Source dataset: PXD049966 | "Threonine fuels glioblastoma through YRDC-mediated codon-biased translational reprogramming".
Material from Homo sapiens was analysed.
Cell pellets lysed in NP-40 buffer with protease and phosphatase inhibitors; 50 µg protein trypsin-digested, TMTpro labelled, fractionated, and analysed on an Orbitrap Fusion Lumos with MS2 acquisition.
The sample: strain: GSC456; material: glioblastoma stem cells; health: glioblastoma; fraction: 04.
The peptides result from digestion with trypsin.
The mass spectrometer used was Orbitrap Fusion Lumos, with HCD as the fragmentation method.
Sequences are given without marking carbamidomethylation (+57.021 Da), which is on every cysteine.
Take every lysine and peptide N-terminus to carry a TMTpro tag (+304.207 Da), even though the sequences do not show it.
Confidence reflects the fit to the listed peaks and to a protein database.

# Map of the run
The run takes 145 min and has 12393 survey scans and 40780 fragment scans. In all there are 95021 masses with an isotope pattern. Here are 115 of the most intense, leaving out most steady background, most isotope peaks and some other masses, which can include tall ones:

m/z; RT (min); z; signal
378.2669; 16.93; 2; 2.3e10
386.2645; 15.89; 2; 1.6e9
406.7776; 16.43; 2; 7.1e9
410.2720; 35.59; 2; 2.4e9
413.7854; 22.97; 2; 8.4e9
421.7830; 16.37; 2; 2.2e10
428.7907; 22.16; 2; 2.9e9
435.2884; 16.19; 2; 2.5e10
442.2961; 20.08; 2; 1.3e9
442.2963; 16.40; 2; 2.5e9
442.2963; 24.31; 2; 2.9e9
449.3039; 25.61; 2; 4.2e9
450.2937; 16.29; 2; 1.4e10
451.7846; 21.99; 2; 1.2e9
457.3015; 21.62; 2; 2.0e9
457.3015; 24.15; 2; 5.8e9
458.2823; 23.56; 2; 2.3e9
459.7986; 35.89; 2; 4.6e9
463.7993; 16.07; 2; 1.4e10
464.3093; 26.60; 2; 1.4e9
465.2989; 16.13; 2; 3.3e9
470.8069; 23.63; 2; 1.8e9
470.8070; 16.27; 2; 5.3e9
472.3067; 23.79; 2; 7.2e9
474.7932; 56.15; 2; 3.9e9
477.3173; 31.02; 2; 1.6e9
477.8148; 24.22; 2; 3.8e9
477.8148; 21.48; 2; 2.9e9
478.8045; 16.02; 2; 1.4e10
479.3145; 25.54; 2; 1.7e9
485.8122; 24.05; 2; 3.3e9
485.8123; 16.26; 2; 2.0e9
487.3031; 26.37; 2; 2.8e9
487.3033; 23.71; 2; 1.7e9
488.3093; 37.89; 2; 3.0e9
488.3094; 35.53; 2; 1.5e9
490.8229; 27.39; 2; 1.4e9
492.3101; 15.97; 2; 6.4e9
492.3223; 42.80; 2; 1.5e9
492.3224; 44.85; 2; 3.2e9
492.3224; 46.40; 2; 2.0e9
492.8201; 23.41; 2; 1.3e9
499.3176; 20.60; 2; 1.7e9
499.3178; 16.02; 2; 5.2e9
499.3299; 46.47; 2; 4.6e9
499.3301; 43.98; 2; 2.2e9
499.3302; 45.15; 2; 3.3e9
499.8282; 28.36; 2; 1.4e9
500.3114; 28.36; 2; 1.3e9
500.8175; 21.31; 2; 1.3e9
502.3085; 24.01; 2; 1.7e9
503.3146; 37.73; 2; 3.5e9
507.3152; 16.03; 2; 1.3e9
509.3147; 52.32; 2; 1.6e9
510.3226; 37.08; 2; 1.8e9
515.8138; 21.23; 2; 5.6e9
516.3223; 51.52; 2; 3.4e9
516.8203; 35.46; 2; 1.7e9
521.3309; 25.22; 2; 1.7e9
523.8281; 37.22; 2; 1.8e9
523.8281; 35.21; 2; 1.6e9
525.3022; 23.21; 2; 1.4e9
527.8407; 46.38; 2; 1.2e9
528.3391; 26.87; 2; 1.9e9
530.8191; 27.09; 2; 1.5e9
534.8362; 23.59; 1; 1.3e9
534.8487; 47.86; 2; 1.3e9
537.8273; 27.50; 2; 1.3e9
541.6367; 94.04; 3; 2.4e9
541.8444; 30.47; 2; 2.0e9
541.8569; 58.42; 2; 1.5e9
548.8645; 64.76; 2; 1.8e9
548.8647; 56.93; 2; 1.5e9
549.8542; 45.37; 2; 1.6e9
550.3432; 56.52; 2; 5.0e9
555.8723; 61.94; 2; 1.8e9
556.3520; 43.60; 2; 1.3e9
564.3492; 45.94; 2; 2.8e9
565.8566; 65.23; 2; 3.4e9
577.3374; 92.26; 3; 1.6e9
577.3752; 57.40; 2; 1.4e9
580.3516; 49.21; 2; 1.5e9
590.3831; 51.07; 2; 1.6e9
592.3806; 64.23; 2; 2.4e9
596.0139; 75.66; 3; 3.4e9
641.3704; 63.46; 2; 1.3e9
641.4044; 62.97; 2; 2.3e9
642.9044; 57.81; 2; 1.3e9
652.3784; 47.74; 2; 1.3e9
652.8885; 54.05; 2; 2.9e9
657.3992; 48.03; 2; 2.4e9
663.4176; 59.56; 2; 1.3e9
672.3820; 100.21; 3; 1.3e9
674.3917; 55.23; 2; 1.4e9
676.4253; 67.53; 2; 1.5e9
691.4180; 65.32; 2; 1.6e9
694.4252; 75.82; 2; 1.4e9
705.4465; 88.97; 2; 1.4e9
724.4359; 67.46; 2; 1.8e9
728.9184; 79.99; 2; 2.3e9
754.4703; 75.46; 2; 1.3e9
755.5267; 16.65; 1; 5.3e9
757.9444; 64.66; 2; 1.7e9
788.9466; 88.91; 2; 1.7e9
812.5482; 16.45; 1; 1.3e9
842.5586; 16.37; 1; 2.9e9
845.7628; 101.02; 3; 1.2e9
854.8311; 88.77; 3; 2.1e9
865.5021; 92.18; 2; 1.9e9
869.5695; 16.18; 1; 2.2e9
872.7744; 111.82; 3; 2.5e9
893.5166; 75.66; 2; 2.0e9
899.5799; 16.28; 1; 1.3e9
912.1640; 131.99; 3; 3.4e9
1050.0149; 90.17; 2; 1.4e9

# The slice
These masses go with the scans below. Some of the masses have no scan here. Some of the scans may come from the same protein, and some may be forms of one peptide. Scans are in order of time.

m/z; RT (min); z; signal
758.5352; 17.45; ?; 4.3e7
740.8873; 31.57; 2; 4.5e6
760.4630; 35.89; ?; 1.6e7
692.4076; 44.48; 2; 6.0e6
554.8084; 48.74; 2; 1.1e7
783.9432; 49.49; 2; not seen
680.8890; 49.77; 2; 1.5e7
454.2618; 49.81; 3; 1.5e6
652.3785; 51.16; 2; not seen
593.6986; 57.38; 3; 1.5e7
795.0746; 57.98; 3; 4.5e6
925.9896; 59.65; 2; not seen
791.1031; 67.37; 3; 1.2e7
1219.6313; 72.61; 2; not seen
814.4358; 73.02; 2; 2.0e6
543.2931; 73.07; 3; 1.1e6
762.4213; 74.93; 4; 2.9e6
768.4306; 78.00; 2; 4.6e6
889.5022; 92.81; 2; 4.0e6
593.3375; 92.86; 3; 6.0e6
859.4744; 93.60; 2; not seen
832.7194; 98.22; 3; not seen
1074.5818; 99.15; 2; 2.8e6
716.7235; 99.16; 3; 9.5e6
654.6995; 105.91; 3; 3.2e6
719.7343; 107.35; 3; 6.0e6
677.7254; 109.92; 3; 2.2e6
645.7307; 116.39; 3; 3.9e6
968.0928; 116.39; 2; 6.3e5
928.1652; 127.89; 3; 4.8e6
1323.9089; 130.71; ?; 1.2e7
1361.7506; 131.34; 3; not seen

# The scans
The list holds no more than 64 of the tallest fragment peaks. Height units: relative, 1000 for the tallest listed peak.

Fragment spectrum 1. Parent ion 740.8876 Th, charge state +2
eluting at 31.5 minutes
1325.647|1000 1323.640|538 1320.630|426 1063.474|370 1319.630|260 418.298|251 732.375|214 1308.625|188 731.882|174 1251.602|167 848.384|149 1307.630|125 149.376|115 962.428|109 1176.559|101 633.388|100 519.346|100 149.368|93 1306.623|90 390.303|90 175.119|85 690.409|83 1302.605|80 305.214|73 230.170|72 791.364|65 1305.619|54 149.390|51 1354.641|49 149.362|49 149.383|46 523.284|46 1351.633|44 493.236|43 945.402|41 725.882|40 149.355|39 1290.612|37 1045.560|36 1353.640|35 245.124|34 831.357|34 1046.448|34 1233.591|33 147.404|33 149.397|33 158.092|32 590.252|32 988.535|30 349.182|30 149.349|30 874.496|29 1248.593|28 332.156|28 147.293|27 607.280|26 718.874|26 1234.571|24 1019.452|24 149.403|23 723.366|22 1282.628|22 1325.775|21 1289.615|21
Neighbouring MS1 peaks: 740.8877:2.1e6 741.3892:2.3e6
Ion assignments:
158.09	y1-NH3
175.12	y1
245.12	y2-NH3
305.21	cleaved tag
332.16	y3-NH3
349.18	y3
390.30	a1
418.30	b1
493.24	y5
519.35	b2
590.25	y6-NH3
607.28	y6
633.39	b3
690.41	b4
731.88	prec-H2O++
732.38	prec-NH3++
791.36	y8
831.36	y9-NH3
848.38	y9
874.50	b6
945.40	y10-NH3
962.43	y10
988.54	b7
1045.56	b8
1046.45	y11-NH3
1063.47	y11
Best candidate: LTNGPSNGSSSR
Chance of being right: 99%
Alternatives: none

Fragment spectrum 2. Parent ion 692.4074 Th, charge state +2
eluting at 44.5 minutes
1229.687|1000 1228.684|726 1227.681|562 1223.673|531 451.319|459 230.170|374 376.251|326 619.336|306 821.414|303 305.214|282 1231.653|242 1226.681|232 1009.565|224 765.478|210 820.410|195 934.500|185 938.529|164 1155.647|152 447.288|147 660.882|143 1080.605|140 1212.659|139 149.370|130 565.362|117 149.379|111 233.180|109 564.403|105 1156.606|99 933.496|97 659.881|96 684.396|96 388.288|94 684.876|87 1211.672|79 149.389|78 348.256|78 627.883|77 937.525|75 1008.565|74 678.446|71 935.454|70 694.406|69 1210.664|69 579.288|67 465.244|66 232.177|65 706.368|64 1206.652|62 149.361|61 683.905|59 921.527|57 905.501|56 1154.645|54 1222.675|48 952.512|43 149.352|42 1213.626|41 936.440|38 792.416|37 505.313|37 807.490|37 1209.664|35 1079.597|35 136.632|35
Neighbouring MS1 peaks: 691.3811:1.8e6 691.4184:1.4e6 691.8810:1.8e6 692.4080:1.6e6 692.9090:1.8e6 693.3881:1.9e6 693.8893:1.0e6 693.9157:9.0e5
Ion assignments:
305.21	cleaved tag
348.26	a1
376.25	b1
447.29	b2
451.32	y1
564.40	y2
619.34	b4
678.45	y3
706.37	b5
765.48	y4
792.42	a6
820.41	b6
905.50	a7
933.50	b7
937.53	y6
1008.57	y7
Best candidate: AAGDSNLK
Chance of being right: 99%
Alternatives: none

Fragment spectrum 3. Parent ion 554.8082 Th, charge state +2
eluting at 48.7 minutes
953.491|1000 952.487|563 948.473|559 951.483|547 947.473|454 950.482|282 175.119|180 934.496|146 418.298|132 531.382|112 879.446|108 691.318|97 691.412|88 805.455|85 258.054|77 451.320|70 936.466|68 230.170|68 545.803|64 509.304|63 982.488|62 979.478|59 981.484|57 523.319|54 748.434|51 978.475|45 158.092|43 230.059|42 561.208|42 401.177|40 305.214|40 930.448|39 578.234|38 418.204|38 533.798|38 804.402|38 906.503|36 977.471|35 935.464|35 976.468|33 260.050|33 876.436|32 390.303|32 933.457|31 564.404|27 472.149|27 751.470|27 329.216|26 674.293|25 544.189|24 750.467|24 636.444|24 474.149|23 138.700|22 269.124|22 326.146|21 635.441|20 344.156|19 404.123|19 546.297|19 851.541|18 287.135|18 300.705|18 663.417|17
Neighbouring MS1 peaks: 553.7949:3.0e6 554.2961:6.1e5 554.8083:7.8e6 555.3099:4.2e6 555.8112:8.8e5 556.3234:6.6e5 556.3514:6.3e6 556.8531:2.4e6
Ion assignments:
158.09	y1-NH3
175.12	y1
287.14	y2-NH3
305.21	cleaved tag
344.16	y3-NH3
390.30	a1
401.18	y4-NH3
404.12	CGGE internal
418.20	y4
418.30	b1
531.38	b2
545.80	prec-H2O++
546.30	prec-NH3++
561.21	y5-NH3
578.23	y5
663.42	a3
674.29	y6-NH3
691.32	y6
691.41	b3
748.43	b4
805.46	b5
906.50	a6
934.50	b6
Best candidate: LLCGGER
Chance of being right: 99%
Alternatives: none

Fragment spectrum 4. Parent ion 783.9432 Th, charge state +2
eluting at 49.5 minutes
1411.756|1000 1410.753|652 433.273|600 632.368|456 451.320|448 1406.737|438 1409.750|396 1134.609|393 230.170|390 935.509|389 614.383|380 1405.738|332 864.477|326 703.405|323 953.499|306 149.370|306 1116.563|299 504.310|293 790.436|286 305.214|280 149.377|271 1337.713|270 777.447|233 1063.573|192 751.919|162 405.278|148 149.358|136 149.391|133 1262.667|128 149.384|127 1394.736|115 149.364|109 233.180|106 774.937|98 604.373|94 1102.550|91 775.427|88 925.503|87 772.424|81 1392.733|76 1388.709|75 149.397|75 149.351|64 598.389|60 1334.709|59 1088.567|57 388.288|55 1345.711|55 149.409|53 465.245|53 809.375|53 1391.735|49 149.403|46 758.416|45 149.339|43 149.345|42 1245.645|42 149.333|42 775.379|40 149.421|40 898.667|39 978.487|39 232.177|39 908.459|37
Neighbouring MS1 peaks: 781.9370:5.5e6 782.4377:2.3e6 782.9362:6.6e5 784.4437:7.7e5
Ion assignments:
305.21	cleaved tag
405.28	a1
433.27	b1
451.32	y1
504.31	b2
604.37	a3
614.38	y2
632.37	b3
703.41	b4
772.42	b5-H2O
774.94	prec-H2O++
775.43	prec-NH3++
777.45	y3
790.44	b5
864.48	y4
925.50	a6
935.51	y5
953.50	b6
1063.57	y6
1088.57	a7
1116.56	b7
1134.61	y7
Best candidate: QAQASYYK
Chance of being right: 99%
Alternatives: none

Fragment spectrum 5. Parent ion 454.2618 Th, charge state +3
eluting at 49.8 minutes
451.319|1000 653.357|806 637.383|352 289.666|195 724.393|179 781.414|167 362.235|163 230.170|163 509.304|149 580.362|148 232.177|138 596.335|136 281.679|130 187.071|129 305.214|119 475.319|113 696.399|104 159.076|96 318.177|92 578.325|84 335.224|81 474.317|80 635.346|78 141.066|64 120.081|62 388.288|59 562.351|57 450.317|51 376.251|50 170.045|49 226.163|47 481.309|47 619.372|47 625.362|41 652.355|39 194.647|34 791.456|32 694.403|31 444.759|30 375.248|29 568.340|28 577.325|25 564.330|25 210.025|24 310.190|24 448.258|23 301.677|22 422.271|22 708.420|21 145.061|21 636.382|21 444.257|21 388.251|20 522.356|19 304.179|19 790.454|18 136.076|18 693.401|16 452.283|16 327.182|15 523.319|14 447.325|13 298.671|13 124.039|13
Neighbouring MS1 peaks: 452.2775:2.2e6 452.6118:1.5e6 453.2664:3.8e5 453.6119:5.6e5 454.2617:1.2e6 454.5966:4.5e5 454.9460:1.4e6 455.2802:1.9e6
Ion assignments:
120.08	immonium F
145.06	SG internal
159.08	GE-CO internal
187.07	GE internal
226.16	y1++
281.68	y2-H2O++
305.21	cleaved tag
310.19	y3-H2O++
362.24	b1
448.26	prec-H2O+++
451.32	y1
481.31	a2
509.30	b2
562.35	y2-H2O
568.34	a3
578.33	b3-H2O
580.36	y2
596.34	b3
619.37	y3-H2O
625.36	a4
635.35	b4-H2O
637.38	y3
653.36	b4
696.40	a5
708.42	y4
724.39	b5
781.41	b6
Best candidate: GFSGAGEK
Chance of being right: 99%
Alternatives: none

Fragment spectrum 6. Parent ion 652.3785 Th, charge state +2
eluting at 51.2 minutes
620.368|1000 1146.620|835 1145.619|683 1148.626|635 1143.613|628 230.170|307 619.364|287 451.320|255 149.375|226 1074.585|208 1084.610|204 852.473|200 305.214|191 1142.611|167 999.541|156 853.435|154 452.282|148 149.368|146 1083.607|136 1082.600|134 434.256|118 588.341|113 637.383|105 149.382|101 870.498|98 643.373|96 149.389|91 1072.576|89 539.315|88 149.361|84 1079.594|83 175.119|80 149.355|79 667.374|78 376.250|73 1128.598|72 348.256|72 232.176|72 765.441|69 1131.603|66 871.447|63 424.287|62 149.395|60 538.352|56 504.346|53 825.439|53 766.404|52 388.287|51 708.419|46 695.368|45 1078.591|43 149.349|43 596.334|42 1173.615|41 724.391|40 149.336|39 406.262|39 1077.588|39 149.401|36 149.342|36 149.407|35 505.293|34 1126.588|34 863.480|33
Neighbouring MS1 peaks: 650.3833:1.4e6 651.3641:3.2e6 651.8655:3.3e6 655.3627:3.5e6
Relative to scan 5, the neutral mass is about 57.02 Da lighter. Recurring here: scan 5's y1, y3 and y4. Shifted by that mass: that scan's b2 to 452.28 (b1 here), b3 to 539.32 (b2 here), b4 to 596.33 (b3 here), b5 to 667.37 (b4 here), b6 to 724.39 (b5 here).
Ion assignments:
305.21	cleaved tag
424.29	a1
451.32	y1
452.28	b1
539.32	b2
596.33	b3
637.38	y3
643.37	prec-H2O++
667.37	b4
708.42	y4
724.39	b5
765.44	y5
825.44	a6
852.47	y6
853.44	b6
Best candidate: FSGAGEK
Chance of being right: 99%
Alternatives: none

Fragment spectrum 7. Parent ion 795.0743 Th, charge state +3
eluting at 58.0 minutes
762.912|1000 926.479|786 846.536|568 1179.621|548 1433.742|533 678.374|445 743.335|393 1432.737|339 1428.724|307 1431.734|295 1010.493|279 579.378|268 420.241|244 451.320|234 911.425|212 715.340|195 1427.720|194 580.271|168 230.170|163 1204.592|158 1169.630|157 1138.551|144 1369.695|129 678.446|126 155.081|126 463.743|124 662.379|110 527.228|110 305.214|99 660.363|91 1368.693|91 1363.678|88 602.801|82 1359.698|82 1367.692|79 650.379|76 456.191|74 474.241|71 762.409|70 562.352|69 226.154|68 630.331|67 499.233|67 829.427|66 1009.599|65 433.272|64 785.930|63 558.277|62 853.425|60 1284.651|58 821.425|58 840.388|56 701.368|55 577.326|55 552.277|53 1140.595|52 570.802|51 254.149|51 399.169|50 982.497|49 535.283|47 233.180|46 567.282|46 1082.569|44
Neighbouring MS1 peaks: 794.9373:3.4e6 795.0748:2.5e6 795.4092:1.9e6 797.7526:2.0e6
Ion assignments:
254.15	PGV internal
305.21	cleaved tag
399.17	PPGM[+15.9949] internal
433.27	b1
456.19	PPGM[+15.9949]G internal
463.74	y12++
474.24	y6
527.23	PPGM[+15.9949]GA internal
577.33	b3
630.33	y8
650.38	a4
660.36	b4-H2O
678.37	b4
701.37	y9
821.43	y21-CH4SO++
829.43	y11
853.43	y21++
926.48	y12
1082.57	y14
1140.60	b10-CH4SO
1179.62	y15
1204.59	b10
Best candidate: QSGTPPGM[+15.9949]GAPGVPGAAGVGGAGGR
Chance of being right: 90%
Alternatives: none

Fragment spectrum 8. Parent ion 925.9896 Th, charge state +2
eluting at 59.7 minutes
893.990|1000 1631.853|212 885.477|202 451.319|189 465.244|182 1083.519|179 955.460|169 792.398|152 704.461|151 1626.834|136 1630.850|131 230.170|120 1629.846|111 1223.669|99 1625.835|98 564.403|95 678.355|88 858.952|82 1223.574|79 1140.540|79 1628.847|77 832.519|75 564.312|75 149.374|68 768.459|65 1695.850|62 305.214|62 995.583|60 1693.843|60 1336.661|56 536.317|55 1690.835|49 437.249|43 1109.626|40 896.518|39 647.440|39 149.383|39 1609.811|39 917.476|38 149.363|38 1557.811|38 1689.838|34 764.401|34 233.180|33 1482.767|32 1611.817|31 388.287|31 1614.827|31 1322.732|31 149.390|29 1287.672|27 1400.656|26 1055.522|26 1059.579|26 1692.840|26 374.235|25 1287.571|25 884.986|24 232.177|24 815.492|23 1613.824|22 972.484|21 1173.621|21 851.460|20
Ion assignments:
305.21	cleaved tag
437.25	a1
451.32	y1
465.24	b1
536.32	a2
564.31	b2
564.40	y2
647.44	y3-CH4SO
678.36	b3
704.46	y4-CH4SO
764.40	a4
768.46	y4
792.40	b4
832.52	y5-CH4SO
893.99	prec-CH4SO++
896.52	y5
917.48	prec-NH3++
955.46	b5
995.58	y6-CH4SO
1055.52	a6
1059.58	y6
1083.52	b6
1109.63	y7-CH4SO
1140.54	b7
1173.62	y7
1223.57	b8-CH4SO
1223.67	y8-CH4SO
1287.57	b8
1287.67	y8
1322.73	y9-CH4SO
1336.66	b9-CH4SO
1400.66	b9
Best candidate: CVNNYQGM[+15.9949]LK
Chance of being right: 99%
Alternatives: none

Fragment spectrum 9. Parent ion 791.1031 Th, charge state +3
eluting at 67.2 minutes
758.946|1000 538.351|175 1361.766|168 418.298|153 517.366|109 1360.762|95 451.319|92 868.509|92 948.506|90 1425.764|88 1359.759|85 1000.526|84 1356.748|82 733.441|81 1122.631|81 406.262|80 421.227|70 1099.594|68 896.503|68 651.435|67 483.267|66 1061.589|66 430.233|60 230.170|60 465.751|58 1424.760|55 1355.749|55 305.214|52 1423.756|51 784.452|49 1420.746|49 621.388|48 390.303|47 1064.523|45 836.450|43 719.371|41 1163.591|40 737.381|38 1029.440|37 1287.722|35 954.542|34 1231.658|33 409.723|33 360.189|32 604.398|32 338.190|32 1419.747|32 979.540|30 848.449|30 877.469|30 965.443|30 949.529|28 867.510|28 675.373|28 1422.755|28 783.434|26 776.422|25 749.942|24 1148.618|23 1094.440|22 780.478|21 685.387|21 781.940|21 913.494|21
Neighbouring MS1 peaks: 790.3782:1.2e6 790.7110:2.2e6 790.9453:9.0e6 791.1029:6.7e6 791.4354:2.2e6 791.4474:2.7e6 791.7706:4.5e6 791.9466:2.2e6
Ion assignments:
305.21	cleaved tag
451.32	y1
538.35	y2
651.44	y3
675.37	b3
776.42	b4
780.48	y4
867.51	y5
877.47	b5
948.51	b6
954.54	y6
1061.59	b7
1122.63	y8
1148.62	b8
1231.66	b9-H2O
Best candidate: QNQTTAISTPASSEISK
Chance of being right: 99%
Alternatives: none
Probable co-eluting peptide: LVSEYM[+15.9949]SK (2+), giving b2 517.37, b3 604.40, y3 685.39, b4 733.44, y4 848.45, b5 896.50, y6 1064.52, y7 1163.59

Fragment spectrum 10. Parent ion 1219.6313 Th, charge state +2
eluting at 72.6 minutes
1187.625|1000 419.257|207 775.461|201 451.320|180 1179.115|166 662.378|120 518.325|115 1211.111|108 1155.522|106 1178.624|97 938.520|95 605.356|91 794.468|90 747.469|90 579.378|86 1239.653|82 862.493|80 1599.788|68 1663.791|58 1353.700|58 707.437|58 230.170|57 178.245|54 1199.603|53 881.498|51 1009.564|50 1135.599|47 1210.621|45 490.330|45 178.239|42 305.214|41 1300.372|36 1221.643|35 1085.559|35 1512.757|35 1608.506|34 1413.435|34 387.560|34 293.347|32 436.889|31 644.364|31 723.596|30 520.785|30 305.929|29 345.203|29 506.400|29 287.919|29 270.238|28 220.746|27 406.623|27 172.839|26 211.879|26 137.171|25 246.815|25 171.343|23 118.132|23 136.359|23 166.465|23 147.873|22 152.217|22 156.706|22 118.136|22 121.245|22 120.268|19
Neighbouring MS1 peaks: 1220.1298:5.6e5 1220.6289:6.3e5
Ion assignments:
305.21	cleaved tag
419.26	b1
451.32	y1
490.33	a2
518.33	b2
579.38	y2
605.36	b3
644.36	b4-H2O
662.38	b4
707.44	y3
747.47	a5
775.46	b5
794.47	y4
862.49	b6
881.50	y5
938.52	y6
1009.56	b7
1085.56	y7
1135.60	y8-CH4SO
1187.63	prec-CH4SO++
1199.60	y8
1210.62	prec-H2O++
1211.11	prec-NH3++
1221.64	b9-H2O
1239.65	b9
1353.70	b10
1512.76	y11-CH4SO
1599.79	y12-CH4SO
1663.79	y12
Best candidate: NVSGISFTENM[+15.9949]GSSQQK
Chance of being right: 99%
Alternatives: none

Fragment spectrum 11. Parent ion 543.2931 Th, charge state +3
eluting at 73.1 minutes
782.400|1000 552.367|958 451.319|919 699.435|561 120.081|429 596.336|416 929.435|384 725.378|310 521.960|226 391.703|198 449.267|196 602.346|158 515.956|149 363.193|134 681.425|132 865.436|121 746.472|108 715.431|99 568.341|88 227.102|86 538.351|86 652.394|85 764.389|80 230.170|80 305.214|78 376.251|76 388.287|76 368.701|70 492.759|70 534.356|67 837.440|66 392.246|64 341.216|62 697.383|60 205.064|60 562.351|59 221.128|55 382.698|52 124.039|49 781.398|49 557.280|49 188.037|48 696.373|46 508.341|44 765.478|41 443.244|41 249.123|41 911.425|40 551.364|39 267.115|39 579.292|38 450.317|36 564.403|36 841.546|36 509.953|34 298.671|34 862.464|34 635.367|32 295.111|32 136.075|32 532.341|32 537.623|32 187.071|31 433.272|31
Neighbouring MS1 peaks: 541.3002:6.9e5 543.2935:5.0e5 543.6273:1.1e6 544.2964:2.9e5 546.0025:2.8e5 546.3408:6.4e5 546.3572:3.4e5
Ion assignments:
120.08	immonium F
187.07	EG internal
205.06	GM[+15.9949] internal
221.13	FT-CO internal
249.12	FT internal
267.12	M[+15.9949]F-CO internal
295.11	M[+15.9949]F internal
305.21	cleaved tag
341.22	y3-H2O++
392.25	b1
443.24	y5-H2O++
449.27	b2
451.32	y1
521.96	prec-CH4SO+++
534.36	y2-H2O
552.37	y2
568.34	a3
596.34	b3
681.43	y3-H2O
697.38	a4
699.44	y3
725.38	b4
764.39	b5-H2O
782.40	b5
865.44	b6-CH4SO
911.43	b6-H2O
929.44	b6
Best candidate: SGFEGM[+15.9949]FTK
Chance of being right: 99%
Alternatives: none

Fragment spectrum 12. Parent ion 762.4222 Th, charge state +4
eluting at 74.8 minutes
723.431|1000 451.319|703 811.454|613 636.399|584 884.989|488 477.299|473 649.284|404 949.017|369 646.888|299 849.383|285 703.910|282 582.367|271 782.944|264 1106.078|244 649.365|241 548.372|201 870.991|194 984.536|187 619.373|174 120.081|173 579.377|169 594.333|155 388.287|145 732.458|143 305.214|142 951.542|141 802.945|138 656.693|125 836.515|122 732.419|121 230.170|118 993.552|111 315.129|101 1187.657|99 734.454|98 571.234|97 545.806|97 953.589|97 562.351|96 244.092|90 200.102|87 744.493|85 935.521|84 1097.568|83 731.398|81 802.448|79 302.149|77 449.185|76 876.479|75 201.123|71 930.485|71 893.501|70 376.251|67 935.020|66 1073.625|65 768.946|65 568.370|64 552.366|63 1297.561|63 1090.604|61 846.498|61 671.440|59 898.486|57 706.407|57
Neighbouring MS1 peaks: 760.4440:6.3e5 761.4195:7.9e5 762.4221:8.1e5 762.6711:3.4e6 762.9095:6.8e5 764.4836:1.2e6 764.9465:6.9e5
Ion assignments:
120.08	immonium F
200.10	QA internal
201.12	IS internal
244.09	EN internal
305.21	cleaved tag
315.13	AQD internal
451.32	y1
477.30	b3++
562.35	y2-NH3
579.38	y2
582.37	b5++
619.37	y3-NH3
636.40	y3
646.89	b6++
703.91	b7++
706.41	y4-NH3
723.43	y4
732.42	b8++
782.94	b9++
802.45	b10-H2O++
802.95	b10-NH3++
811.45	b10++
836.52	y5
876.48	b11-NH3++
884.99	b11++
949.02	b12++
951.54	y6
953.59	b3
984.54	b13++
1097.57	b15-NH3++
1106.08	b15++
Best candidate: SEKPLENGTGFQAQDISGQK
Chance of being right: 99%
Alternatives: none

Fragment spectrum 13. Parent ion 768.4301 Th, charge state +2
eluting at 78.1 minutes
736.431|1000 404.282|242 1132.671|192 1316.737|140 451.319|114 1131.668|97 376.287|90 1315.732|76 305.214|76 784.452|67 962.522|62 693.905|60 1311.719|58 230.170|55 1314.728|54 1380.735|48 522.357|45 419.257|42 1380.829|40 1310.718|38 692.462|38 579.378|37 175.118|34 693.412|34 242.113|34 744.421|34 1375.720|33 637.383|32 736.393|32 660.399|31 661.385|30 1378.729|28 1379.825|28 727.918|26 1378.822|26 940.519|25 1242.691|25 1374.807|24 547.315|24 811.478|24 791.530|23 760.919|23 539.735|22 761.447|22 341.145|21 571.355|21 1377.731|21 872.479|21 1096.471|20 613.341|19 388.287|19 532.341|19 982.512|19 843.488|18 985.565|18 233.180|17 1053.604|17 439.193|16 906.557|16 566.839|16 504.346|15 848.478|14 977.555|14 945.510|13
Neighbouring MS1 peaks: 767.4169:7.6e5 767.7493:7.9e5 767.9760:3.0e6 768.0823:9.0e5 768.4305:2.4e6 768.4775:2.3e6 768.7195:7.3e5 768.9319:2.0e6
Ion assignments:
175.12	y1
305.21	cleaved tag
419.26	b1
504.35	a2
532.34	b2
661.39	b3
736.43	prec-CH4SO++
811.48	y7-CH4SO
872.48	b5-CH4SO
940.52	y8-CH4SO
985.57	b6-CH4SO
1053.60	y9-CH4SO
Best candidate: NIEM[+15.9949]QLQAIR
Chance of being right: 90%
Alternatives: none
Probable co-eluting peptide: VPQDVLQK (2+), giving y1 451.32, y2 579.38, y3 692.46, b4 744.42, y4 791.53, b5 843.49, y5 906.56, y7 1131.67

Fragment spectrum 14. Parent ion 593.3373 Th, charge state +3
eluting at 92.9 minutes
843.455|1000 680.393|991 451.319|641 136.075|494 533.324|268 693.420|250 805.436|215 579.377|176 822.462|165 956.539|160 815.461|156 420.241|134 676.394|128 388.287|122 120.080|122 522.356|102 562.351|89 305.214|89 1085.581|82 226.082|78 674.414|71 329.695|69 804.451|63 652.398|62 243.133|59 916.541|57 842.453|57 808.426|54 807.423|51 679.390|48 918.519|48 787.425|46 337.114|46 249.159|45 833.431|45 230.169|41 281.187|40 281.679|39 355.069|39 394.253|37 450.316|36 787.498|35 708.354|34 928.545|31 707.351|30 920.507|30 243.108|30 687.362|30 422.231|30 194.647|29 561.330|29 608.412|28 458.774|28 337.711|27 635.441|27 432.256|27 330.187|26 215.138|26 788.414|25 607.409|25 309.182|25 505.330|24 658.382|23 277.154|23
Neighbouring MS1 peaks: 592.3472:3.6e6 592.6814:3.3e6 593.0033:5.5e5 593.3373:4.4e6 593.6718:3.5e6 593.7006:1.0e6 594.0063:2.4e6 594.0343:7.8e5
Ion assignments:
120.08	immonium F
136.08	immonium Y
215.14	IE-CO internal
243.11	NQ internal
243.13	IE internal
249.16	YI-CO internal
277.15	YI internal
281.68	y2-NH3++
305.21	cleaved tag
420.24	b1
451.32	y1
505.33	a2
533.32	b2
562.35	y2-NH3
579.38	y2
652.40	a3
676.39	y3-NH3
680.39	b3
693.42	y3
804.45	y4-H2O
805.44	y4-NH3
815.46	a4
822.46	y4
843.46	b4
918.52	y5-NH3
928.55	a5
956.54	b5
1085.58	b6
Best candidate: DIFYIENQK
Chance of being right: 99%
Alternatives: none

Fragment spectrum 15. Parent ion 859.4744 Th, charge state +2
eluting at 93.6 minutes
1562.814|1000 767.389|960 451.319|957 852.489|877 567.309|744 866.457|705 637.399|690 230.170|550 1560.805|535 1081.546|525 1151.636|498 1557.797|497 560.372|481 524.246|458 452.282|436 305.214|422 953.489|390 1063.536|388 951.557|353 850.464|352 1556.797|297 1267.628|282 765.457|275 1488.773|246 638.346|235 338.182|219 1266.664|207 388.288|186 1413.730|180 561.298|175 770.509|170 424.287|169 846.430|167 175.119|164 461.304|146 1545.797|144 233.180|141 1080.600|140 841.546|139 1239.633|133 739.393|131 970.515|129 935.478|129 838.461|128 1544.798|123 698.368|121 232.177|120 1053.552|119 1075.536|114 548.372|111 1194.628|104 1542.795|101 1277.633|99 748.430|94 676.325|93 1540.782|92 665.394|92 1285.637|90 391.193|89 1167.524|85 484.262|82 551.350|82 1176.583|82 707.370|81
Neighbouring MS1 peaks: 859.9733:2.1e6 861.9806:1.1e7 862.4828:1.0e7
Ion assignments:
305.21	cleaved tag
424.29	a1
451.32	y1
452.28	b1
567.31	b2
637.40	y2
638.35	b3
739.39	a4
748.43	y3-NH3
765.46	y3
767.39	b4
838.46	a5
850.46	prec-H2O++
852.49	y4
866.46	b5
935.48	b6-H2O
951.56	y5
953.49	b6
1053.55	a7
1063.54	b7-H2O
1080.60	y6
1081.55	b7
1151.64	y7
1239.63	a8
1266.66	y8
1267.63	b8
Best candidate: FDAEVSQWK
Chance of being right: 99%
Alternatives: none

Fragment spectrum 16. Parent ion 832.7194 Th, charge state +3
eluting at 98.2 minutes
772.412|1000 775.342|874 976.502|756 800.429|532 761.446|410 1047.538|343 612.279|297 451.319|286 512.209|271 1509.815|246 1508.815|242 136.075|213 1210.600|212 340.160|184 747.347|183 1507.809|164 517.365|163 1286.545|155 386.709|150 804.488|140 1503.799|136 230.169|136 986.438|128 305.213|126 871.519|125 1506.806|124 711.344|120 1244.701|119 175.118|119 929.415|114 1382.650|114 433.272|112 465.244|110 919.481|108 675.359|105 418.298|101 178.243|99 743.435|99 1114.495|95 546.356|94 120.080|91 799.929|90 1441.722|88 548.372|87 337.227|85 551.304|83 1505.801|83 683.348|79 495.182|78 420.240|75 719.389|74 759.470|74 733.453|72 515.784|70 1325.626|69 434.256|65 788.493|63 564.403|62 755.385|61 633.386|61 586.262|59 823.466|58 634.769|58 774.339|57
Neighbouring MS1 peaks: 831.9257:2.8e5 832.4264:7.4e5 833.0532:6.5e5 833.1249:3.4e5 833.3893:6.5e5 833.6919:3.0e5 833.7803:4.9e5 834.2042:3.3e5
Ion assignments:
120.08	immonium F
136.08	immonium Y
175.12	y1
305.21	cleaved tag
340.16	PGGQ internal
386.71	y7++
465.24	b1
512.21	PGGQGD internal
612.28	b2
675.36	y6
711.34	b3-CH4SO
747.35	a3
755.39	y7-NH3
772.41	y7
775.34	b3
919.48	y8
929.42	b5
976.50	y9
986.44	b6
1047.54	y10
1114.50	b7
1210.60	y11
1286.55	b9
1325.63	y12
1382.65	y13
Best candidate: CM[+15.9949]YPGGQGDYAGFPGCGLLR
Chance of being right: 99%
Alternatives: none

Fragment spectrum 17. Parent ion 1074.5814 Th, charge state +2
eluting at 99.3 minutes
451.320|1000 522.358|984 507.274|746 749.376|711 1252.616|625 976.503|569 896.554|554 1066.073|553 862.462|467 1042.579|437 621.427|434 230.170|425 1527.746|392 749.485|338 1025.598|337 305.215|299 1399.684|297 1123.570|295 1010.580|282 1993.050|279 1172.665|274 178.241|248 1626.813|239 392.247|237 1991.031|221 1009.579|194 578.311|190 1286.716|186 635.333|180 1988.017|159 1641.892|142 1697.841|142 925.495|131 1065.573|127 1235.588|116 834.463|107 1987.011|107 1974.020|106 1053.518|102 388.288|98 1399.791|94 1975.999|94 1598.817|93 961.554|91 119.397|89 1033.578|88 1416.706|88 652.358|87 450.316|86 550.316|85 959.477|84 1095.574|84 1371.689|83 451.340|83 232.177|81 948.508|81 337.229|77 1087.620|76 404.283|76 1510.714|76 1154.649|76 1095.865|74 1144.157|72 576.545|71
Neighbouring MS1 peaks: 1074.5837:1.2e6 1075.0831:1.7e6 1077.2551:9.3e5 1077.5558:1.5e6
Ion assignments:
305.22	cleaved tag
392.25	b1
451.32	y1
507.27	b2
522.36	y2
550.32	a3
578.31	b3
621.43	y3
635.33	b4
749.38	b5
749.49	y4
834.46	a6
862.46	b6
896.55	y5
948.51	a7
959.48	b7-NH3
976.50	b7
1025.60	y6
1065.57	prec-H2O++
1066.07	prec-NH3++
1095.57	a8
1123.57	b8
1154.65	y7-H2O
1172.67	y7
1235.59	b9-NH3
1252.62	b9
1286.72	y8
1371.69	a10
1399.68	b10
1399.79	y9
1510.71	b11-NH3
1527.75	b11
1598.82	a12
1626.81	b12
1641.89	y12
1697.84	b13
Best candidate: SDAGNLNFEFQVAK
Chance of being right: 99%
Alternatives: none

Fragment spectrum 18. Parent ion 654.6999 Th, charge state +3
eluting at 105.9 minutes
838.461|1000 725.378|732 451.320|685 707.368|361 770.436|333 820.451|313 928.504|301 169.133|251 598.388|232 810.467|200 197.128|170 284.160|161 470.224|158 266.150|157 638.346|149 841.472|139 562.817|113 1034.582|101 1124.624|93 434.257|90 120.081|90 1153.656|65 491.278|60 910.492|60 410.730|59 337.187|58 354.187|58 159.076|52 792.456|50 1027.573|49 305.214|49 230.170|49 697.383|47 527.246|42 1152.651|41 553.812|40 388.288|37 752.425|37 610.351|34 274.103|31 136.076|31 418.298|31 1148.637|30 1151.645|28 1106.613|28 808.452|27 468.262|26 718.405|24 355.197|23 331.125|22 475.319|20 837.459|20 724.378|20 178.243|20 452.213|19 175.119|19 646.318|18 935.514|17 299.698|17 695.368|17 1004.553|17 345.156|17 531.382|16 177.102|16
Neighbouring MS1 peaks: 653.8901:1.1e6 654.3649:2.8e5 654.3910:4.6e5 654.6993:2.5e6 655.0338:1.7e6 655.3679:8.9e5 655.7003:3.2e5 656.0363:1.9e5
Ion assignments:
120.08	immonium F
159.08	SA internal
169.13	PV-CO internal
197.13	PV internal
266.15	PVS-H2O internal
274.10	SAD internal
284.16	PVS internal
299.70	y2++
305.21	cleaved tag
331.13	SADG internal
355.20	PVSA internal
434.26	b1
451.32	y1
470.22	PVSAD internal
491.28	b2
527.25	PVSADG internal
553.81	y8-H2O++
562.82	y8++
598.39	y2
610.35	a3
638.35	b3
697.38	a4
707.37	b4-H2O
725.38	b4
752.43	y4-H2O
770.44	y4
810.47	a5
820.45	b5-H2O
838.46	b5
841.47	y5
910.49	y6-H2O
928.50	y6
935.51	b6
1027.57	y7
1034.58	b7
1106.61	y8-H2O
1124.62	y8
Best candidate: EGFSIPVSADGFK
Chance of being right: 99%
Alternatives: none

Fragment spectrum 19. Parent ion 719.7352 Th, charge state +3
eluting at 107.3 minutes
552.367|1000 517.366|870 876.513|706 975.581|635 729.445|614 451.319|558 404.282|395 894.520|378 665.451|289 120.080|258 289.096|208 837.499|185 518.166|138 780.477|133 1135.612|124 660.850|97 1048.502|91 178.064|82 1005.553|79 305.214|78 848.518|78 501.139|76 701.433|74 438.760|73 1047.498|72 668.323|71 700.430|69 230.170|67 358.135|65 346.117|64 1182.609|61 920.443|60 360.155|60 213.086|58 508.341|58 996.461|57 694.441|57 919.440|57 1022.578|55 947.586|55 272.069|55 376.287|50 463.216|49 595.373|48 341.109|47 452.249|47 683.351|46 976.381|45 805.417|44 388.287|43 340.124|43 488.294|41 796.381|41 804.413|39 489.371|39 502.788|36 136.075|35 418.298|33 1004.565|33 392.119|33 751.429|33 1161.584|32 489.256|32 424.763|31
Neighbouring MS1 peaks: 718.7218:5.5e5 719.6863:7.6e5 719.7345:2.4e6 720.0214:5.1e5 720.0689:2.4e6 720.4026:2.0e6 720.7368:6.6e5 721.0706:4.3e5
Ion assignments:
120.08	immonium F
213.09	PD internal
289.10	CQ internal
305.21	cleaved tag
346.12	CQG internal
358.14	QGGD internal
360.16	PDF internal
376.29	a1
404.28	b1
438.76	y6-H2O++
451.32	y1
489.37	a2
502.79	y7-H2O++
517.37	b2
552.37	y2
665.45	y3
729.45	b4
780.48	y4
837.50	y5
848.52	a5
876.51	b5
894.52	y6
947.59	a6
975.58	b6
1004.57	y7-H2O
1005.55	y7-NH3
1022.58	y7
1135.61	b7
1182.61	y8
Best candidate: VIPDFVCQGGDITK
Chance of being right: 99%
Alternatives: none

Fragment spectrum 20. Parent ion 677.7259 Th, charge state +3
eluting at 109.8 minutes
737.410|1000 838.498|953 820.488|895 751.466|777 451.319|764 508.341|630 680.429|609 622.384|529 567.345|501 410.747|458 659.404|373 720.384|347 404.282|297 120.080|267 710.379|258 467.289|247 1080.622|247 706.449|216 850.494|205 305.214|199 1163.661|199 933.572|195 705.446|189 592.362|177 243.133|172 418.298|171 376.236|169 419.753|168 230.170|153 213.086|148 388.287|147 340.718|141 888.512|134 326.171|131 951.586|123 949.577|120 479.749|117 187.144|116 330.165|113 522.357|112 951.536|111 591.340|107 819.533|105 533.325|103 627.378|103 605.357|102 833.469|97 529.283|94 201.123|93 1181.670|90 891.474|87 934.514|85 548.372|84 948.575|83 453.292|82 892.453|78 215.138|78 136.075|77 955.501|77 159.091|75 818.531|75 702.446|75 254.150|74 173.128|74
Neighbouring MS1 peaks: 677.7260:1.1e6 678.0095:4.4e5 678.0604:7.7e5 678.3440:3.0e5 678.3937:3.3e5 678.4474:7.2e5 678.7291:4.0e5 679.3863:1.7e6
Ion assignments:
136.08	immonium Y
173.13	SL-CO internal
187.14	TL-CO internal
201.12	SL internal
215.14	TL internal
243.13	LE internal
305.21	cleaved tag
330.17	SLE internal
404.28	b1
451.32	y1
508.34	y2
567.35	b2
605.36	y3-NH3
622.38	y3
680.43	b3
720.38	y4-NH3
737.41	y4
751.47	b4
820.49	b5-H2O
833.47	y5-NH3
838.50	b5
850.49	y5
933.57	b6-H2O
934.51	y6-NH3
951.54	y6
951.59	b6
1080.62	b7
1163.66	b8-H2O
1181.67	b8
Best candidate: VYLASLETLDNGK
Chance of being right: 99%
Alternatives: none

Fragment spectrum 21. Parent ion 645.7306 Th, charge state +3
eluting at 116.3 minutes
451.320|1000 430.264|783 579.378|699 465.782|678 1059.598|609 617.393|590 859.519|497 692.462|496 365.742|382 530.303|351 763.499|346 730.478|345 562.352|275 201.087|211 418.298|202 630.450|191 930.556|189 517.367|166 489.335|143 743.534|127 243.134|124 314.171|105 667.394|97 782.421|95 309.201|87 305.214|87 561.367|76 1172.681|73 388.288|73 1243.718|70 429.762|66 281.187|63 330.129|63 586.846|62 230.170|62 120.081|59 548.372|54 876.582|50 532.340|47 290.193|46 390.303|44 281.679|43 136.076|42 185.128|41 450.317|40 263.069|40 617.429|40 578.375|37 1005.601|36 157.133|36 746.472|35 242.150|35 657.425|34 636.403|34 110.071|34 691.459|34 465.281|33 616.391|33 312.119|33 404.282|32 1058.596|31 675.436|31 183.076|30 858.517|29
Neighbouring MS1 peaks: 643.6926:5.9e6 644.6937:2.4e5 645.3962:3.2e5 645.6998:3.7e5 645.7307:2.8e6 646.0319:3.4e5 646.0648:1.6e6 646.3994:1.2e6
Ion assignments:
157.13	LA-CO internal
183.08	EA-H2O internal
185.13	LA internal
201.09	EA internal
242.15	QL internal
243.13	LE internal
281.68	y2-NH3++
290.19	y2++
305.21	cleaved tag
312.12	EAE-H2O internal
314.17	LEA internal
330.13	EAE internal
390.30	a1
418.30	b1
451.32	y1
489.34	b2
561.37	y2-H2O
562.35	y2-NH3
579.38	y2
617.39	b3
675.44	y3-NH3
692.46	y3
730.48	b4
746.47	y4-NH3
763.50	y4
859.52	b5
876.58	y5
930.56	b6
1059.60	b7
1172.68	b8
1243.72	b9
Best candidate: IAQLEAELALQK
Chance of being right: 99%
Alternatives: none
Probable co-eluting peptide: IVLLM[+15.9949]DFDSEK (3+), giving b2 517.37, b3 630.45, y3 667.39, b4 743.53, y4 782.42, b6 1005.60

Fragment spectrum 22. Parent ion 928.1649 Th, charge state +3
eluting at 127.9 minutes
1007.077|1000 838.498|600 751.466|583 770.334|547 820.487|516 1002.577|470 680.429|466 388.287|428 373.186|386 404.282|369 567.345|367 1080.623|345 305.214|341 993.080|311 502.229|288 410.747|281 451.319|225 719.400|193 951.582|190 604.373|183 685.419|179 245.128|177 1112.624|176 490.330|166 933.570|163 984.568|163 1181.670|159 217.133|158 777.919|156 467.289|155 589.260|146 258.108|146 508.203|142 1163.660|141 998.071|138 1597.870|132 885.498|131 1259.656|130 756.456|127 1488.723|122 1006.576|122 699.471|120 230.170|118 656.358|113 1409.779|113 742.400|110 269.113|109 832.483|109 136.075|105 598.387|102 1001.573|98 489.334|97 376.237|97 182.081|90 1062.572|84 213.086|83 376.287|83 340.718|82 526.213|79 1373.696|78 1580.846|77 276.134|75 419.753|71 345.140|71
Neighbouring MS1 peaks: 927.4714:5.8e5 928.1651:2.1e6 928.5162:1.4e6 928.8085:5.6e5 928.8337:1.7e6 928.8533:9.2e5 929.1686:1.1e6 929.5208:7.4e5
Compared with scan 20, this peptide measures about 751.32 Da heavier. Recurring here: that scan's b1, b2, b3, b4, b5, b6, b7 and b8. Moved by the same mass: scan 20's y2 to 1259.66 (y8 here), y3 to 1373.70 (y9 here), y4 to 1488.72 (y10 here).
Ion assignments:
136.08	immonium Y
182.08	y1
217.13	PF-CO internal
245.13	PF internal
258.11	QE internal
269.11	y2
276.13	FQ internal
305.21	cleaved tag
345.14	QES internal
373.19	PFQ internal
376.29	a1
404.28	b1
490.33	GK internal
502.23	PFQE internal
508.20	y4-H2O
526.21	y4
567.35	b2
589.26	PFQES internal
604.37	NGK internal
680.43	b3
719.40	DNGK internal
751.47	b4
770.33	y6
820.49	b5-H2O
838.50	b5
933.57	b6-H2O
951.58	b6
998.07	b13-H2O++
1007.08	b13++
1080.62	b7
1163.66	b8-H2O
1181.67	b8
1259.66	y8
1373.70	y9
1409.78	b10
1488.72	y10
1580.85	b12
Best candidate: VYLASLETLDNGKPFQESY
Chance of being right: 99%
Alternatives: none

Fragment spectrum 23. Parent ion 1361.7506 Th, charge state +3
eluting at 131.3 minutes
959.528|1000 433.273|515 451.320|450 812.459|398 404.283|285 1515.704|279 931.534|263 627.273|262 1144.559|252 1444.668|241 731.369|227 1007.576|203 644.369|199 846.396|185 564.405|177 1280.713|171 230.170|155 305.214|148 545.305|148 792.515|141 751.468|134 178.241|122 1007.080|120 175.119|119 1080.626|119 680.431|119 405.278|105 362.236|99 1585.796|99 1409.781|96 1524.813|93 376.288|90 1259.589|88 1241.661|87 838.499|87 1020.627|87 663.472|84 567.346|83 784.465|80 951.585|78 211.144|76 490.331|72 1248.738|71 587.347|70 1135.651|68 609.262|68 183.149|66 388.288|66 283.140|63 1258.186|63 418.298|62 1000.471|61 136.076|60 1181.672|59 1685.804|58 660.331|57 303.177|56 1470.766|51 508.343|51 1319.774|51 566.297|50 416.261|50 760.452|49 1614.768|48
Compared with scan 22, this peptide measures about 1300.76 Da heavier. Recurring here: that scan's b3, b4, b5, b6, b7, b8, b10 and b13++.
Ion assignments:
136.08	immonium Y
305.21	cleaved tag
376.29	a1
404.28	b1
451.32	y1
564.41	y2
567.35	b2
663.47	y3
680.43	b3
751.47	b4
792.52	y4
838.50	b5
951.59	b6
1007.08	b13++
1007.58	b13++ iso1
1020.63	y6
1080.63	b7
1135.65	y7
1181.67	b8
1248.74	y8
1280.71	y17++
1319.77	y9
1409.78	b10
Best candidate: VYLASLETLDNGKPFQESYALDLDEVIK
Chance of being right: 99%
Alternatives: none

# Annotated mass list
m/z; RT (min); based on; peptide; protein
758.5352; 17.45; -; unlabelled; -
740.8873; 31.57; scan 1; LTNGPSNGSSSR; WTAP
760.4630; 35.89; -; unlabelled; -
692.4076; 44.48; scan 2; AAGDSNLK; ALDH1B1
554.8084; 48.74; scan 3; LLCGGER; ALDH1B1
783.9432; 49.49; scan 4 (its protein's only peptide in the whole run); QAQASYYK; SMG6 (rests on one peptide)
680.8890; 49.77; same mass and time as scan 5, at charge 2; GFSGAGEK; RANBP2 (or a close relative)
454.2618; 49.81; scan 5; GFSGAGEK; RANBP2 (or a close relative)
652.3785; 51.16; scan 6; FSGAGEK; RANBP2 (or a close relative)
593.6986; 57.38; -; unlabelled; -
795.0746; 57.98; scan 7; QSGTPPGM[+15.9949]GAPGVPGAAGVGGAGGR; RELCH
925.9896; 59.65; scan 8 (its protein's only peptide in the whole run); CVNNYQGM[+15.9949]LK; TIPRL (rests on one peptide)
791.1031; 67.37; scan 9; QNQTTAISTPASSEISK; RANBP2
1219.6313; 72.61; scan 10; NVSGISFTENM[+15.9949]GSSQQK; RANBP2
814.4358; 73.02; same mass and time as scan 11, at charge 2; SGFEGM[+15.9949]FTK; RANBP2
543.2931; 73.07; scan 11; SGFEGM[+15.9949]FTK; RANBP2
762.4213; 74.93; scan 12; SEKPLENGTGFQAQDISGQK; RANBP2
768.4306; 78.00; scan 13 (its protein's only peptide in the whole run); NIEM[+15.9949]QLQAIR; CFAP36 (rests on one peptide)
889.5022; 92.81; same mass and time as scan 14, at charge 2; DIFYIENQK; PHAX
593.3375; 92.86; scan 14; DIFYIENQK; PHAX
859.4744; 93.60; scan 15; FDAEVSQWK; RANBP2 (or a close relative)
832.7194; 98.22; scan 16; CM[+15.9949]YPGGQGDYAGFPGCGLLR; PPIP5K2 (or a close relative)
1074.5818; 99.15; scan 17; SDAGNLNFEFQVAK; RANBP2
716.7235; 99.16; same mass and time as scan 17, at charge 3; SDAGNLNFEFQVAK; RANBP2
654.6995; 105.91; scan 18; EGFSIPVSADGFK; RANBP2 (or a close relative)
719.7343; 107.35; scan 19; VIPDFVCQGGDITK; RANBP2
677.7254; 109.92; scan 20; VYLASLETLDNGK; ALDH1B1
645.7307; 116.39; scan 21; IAQLEAELALQK; WTAP
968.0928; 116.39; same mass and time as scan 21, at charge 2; IAQLEAELALQK; WTAP
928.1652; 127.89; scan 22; VYLASLETLDNGKPFQESY; ALDH1B1
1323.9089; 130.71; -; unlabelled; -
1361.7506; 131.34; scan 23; VYLASLETLDNGKPFQESYALDLDEVIK; ALDH1B1

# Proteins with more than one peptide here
- Scans 1 and 21: 2 peptides of Pre-mRNA-splicing regulator WTAP (WTAP, Q15007). These scans cover residues 180-191 and 273-284 of its 396 residues.
- Scans 2, 3, 20, 22 and 23: 5 peptides of Aldehyde dehydrogenase X, mitochondrial (ALDH1B1, P30837). These scans cover residues 117-144, 273-280 and 384-390 of its 517 residues.
- Scans 5, 6, 9, 10, 11, 12, 15, 17, 18 and 19: 10 peptides of E3 SUMO-protein ligase RanBP2 (RANBP2, P49792). These scans cover residues 1105-1121, 1337-1350, 1597-1605, 1753-1769, 1887-1899, 1912-1931, 1970-1977, 2045-2053 and 3116-3129 of its 3224 residues. 4 of the peptides could also come from a close relative.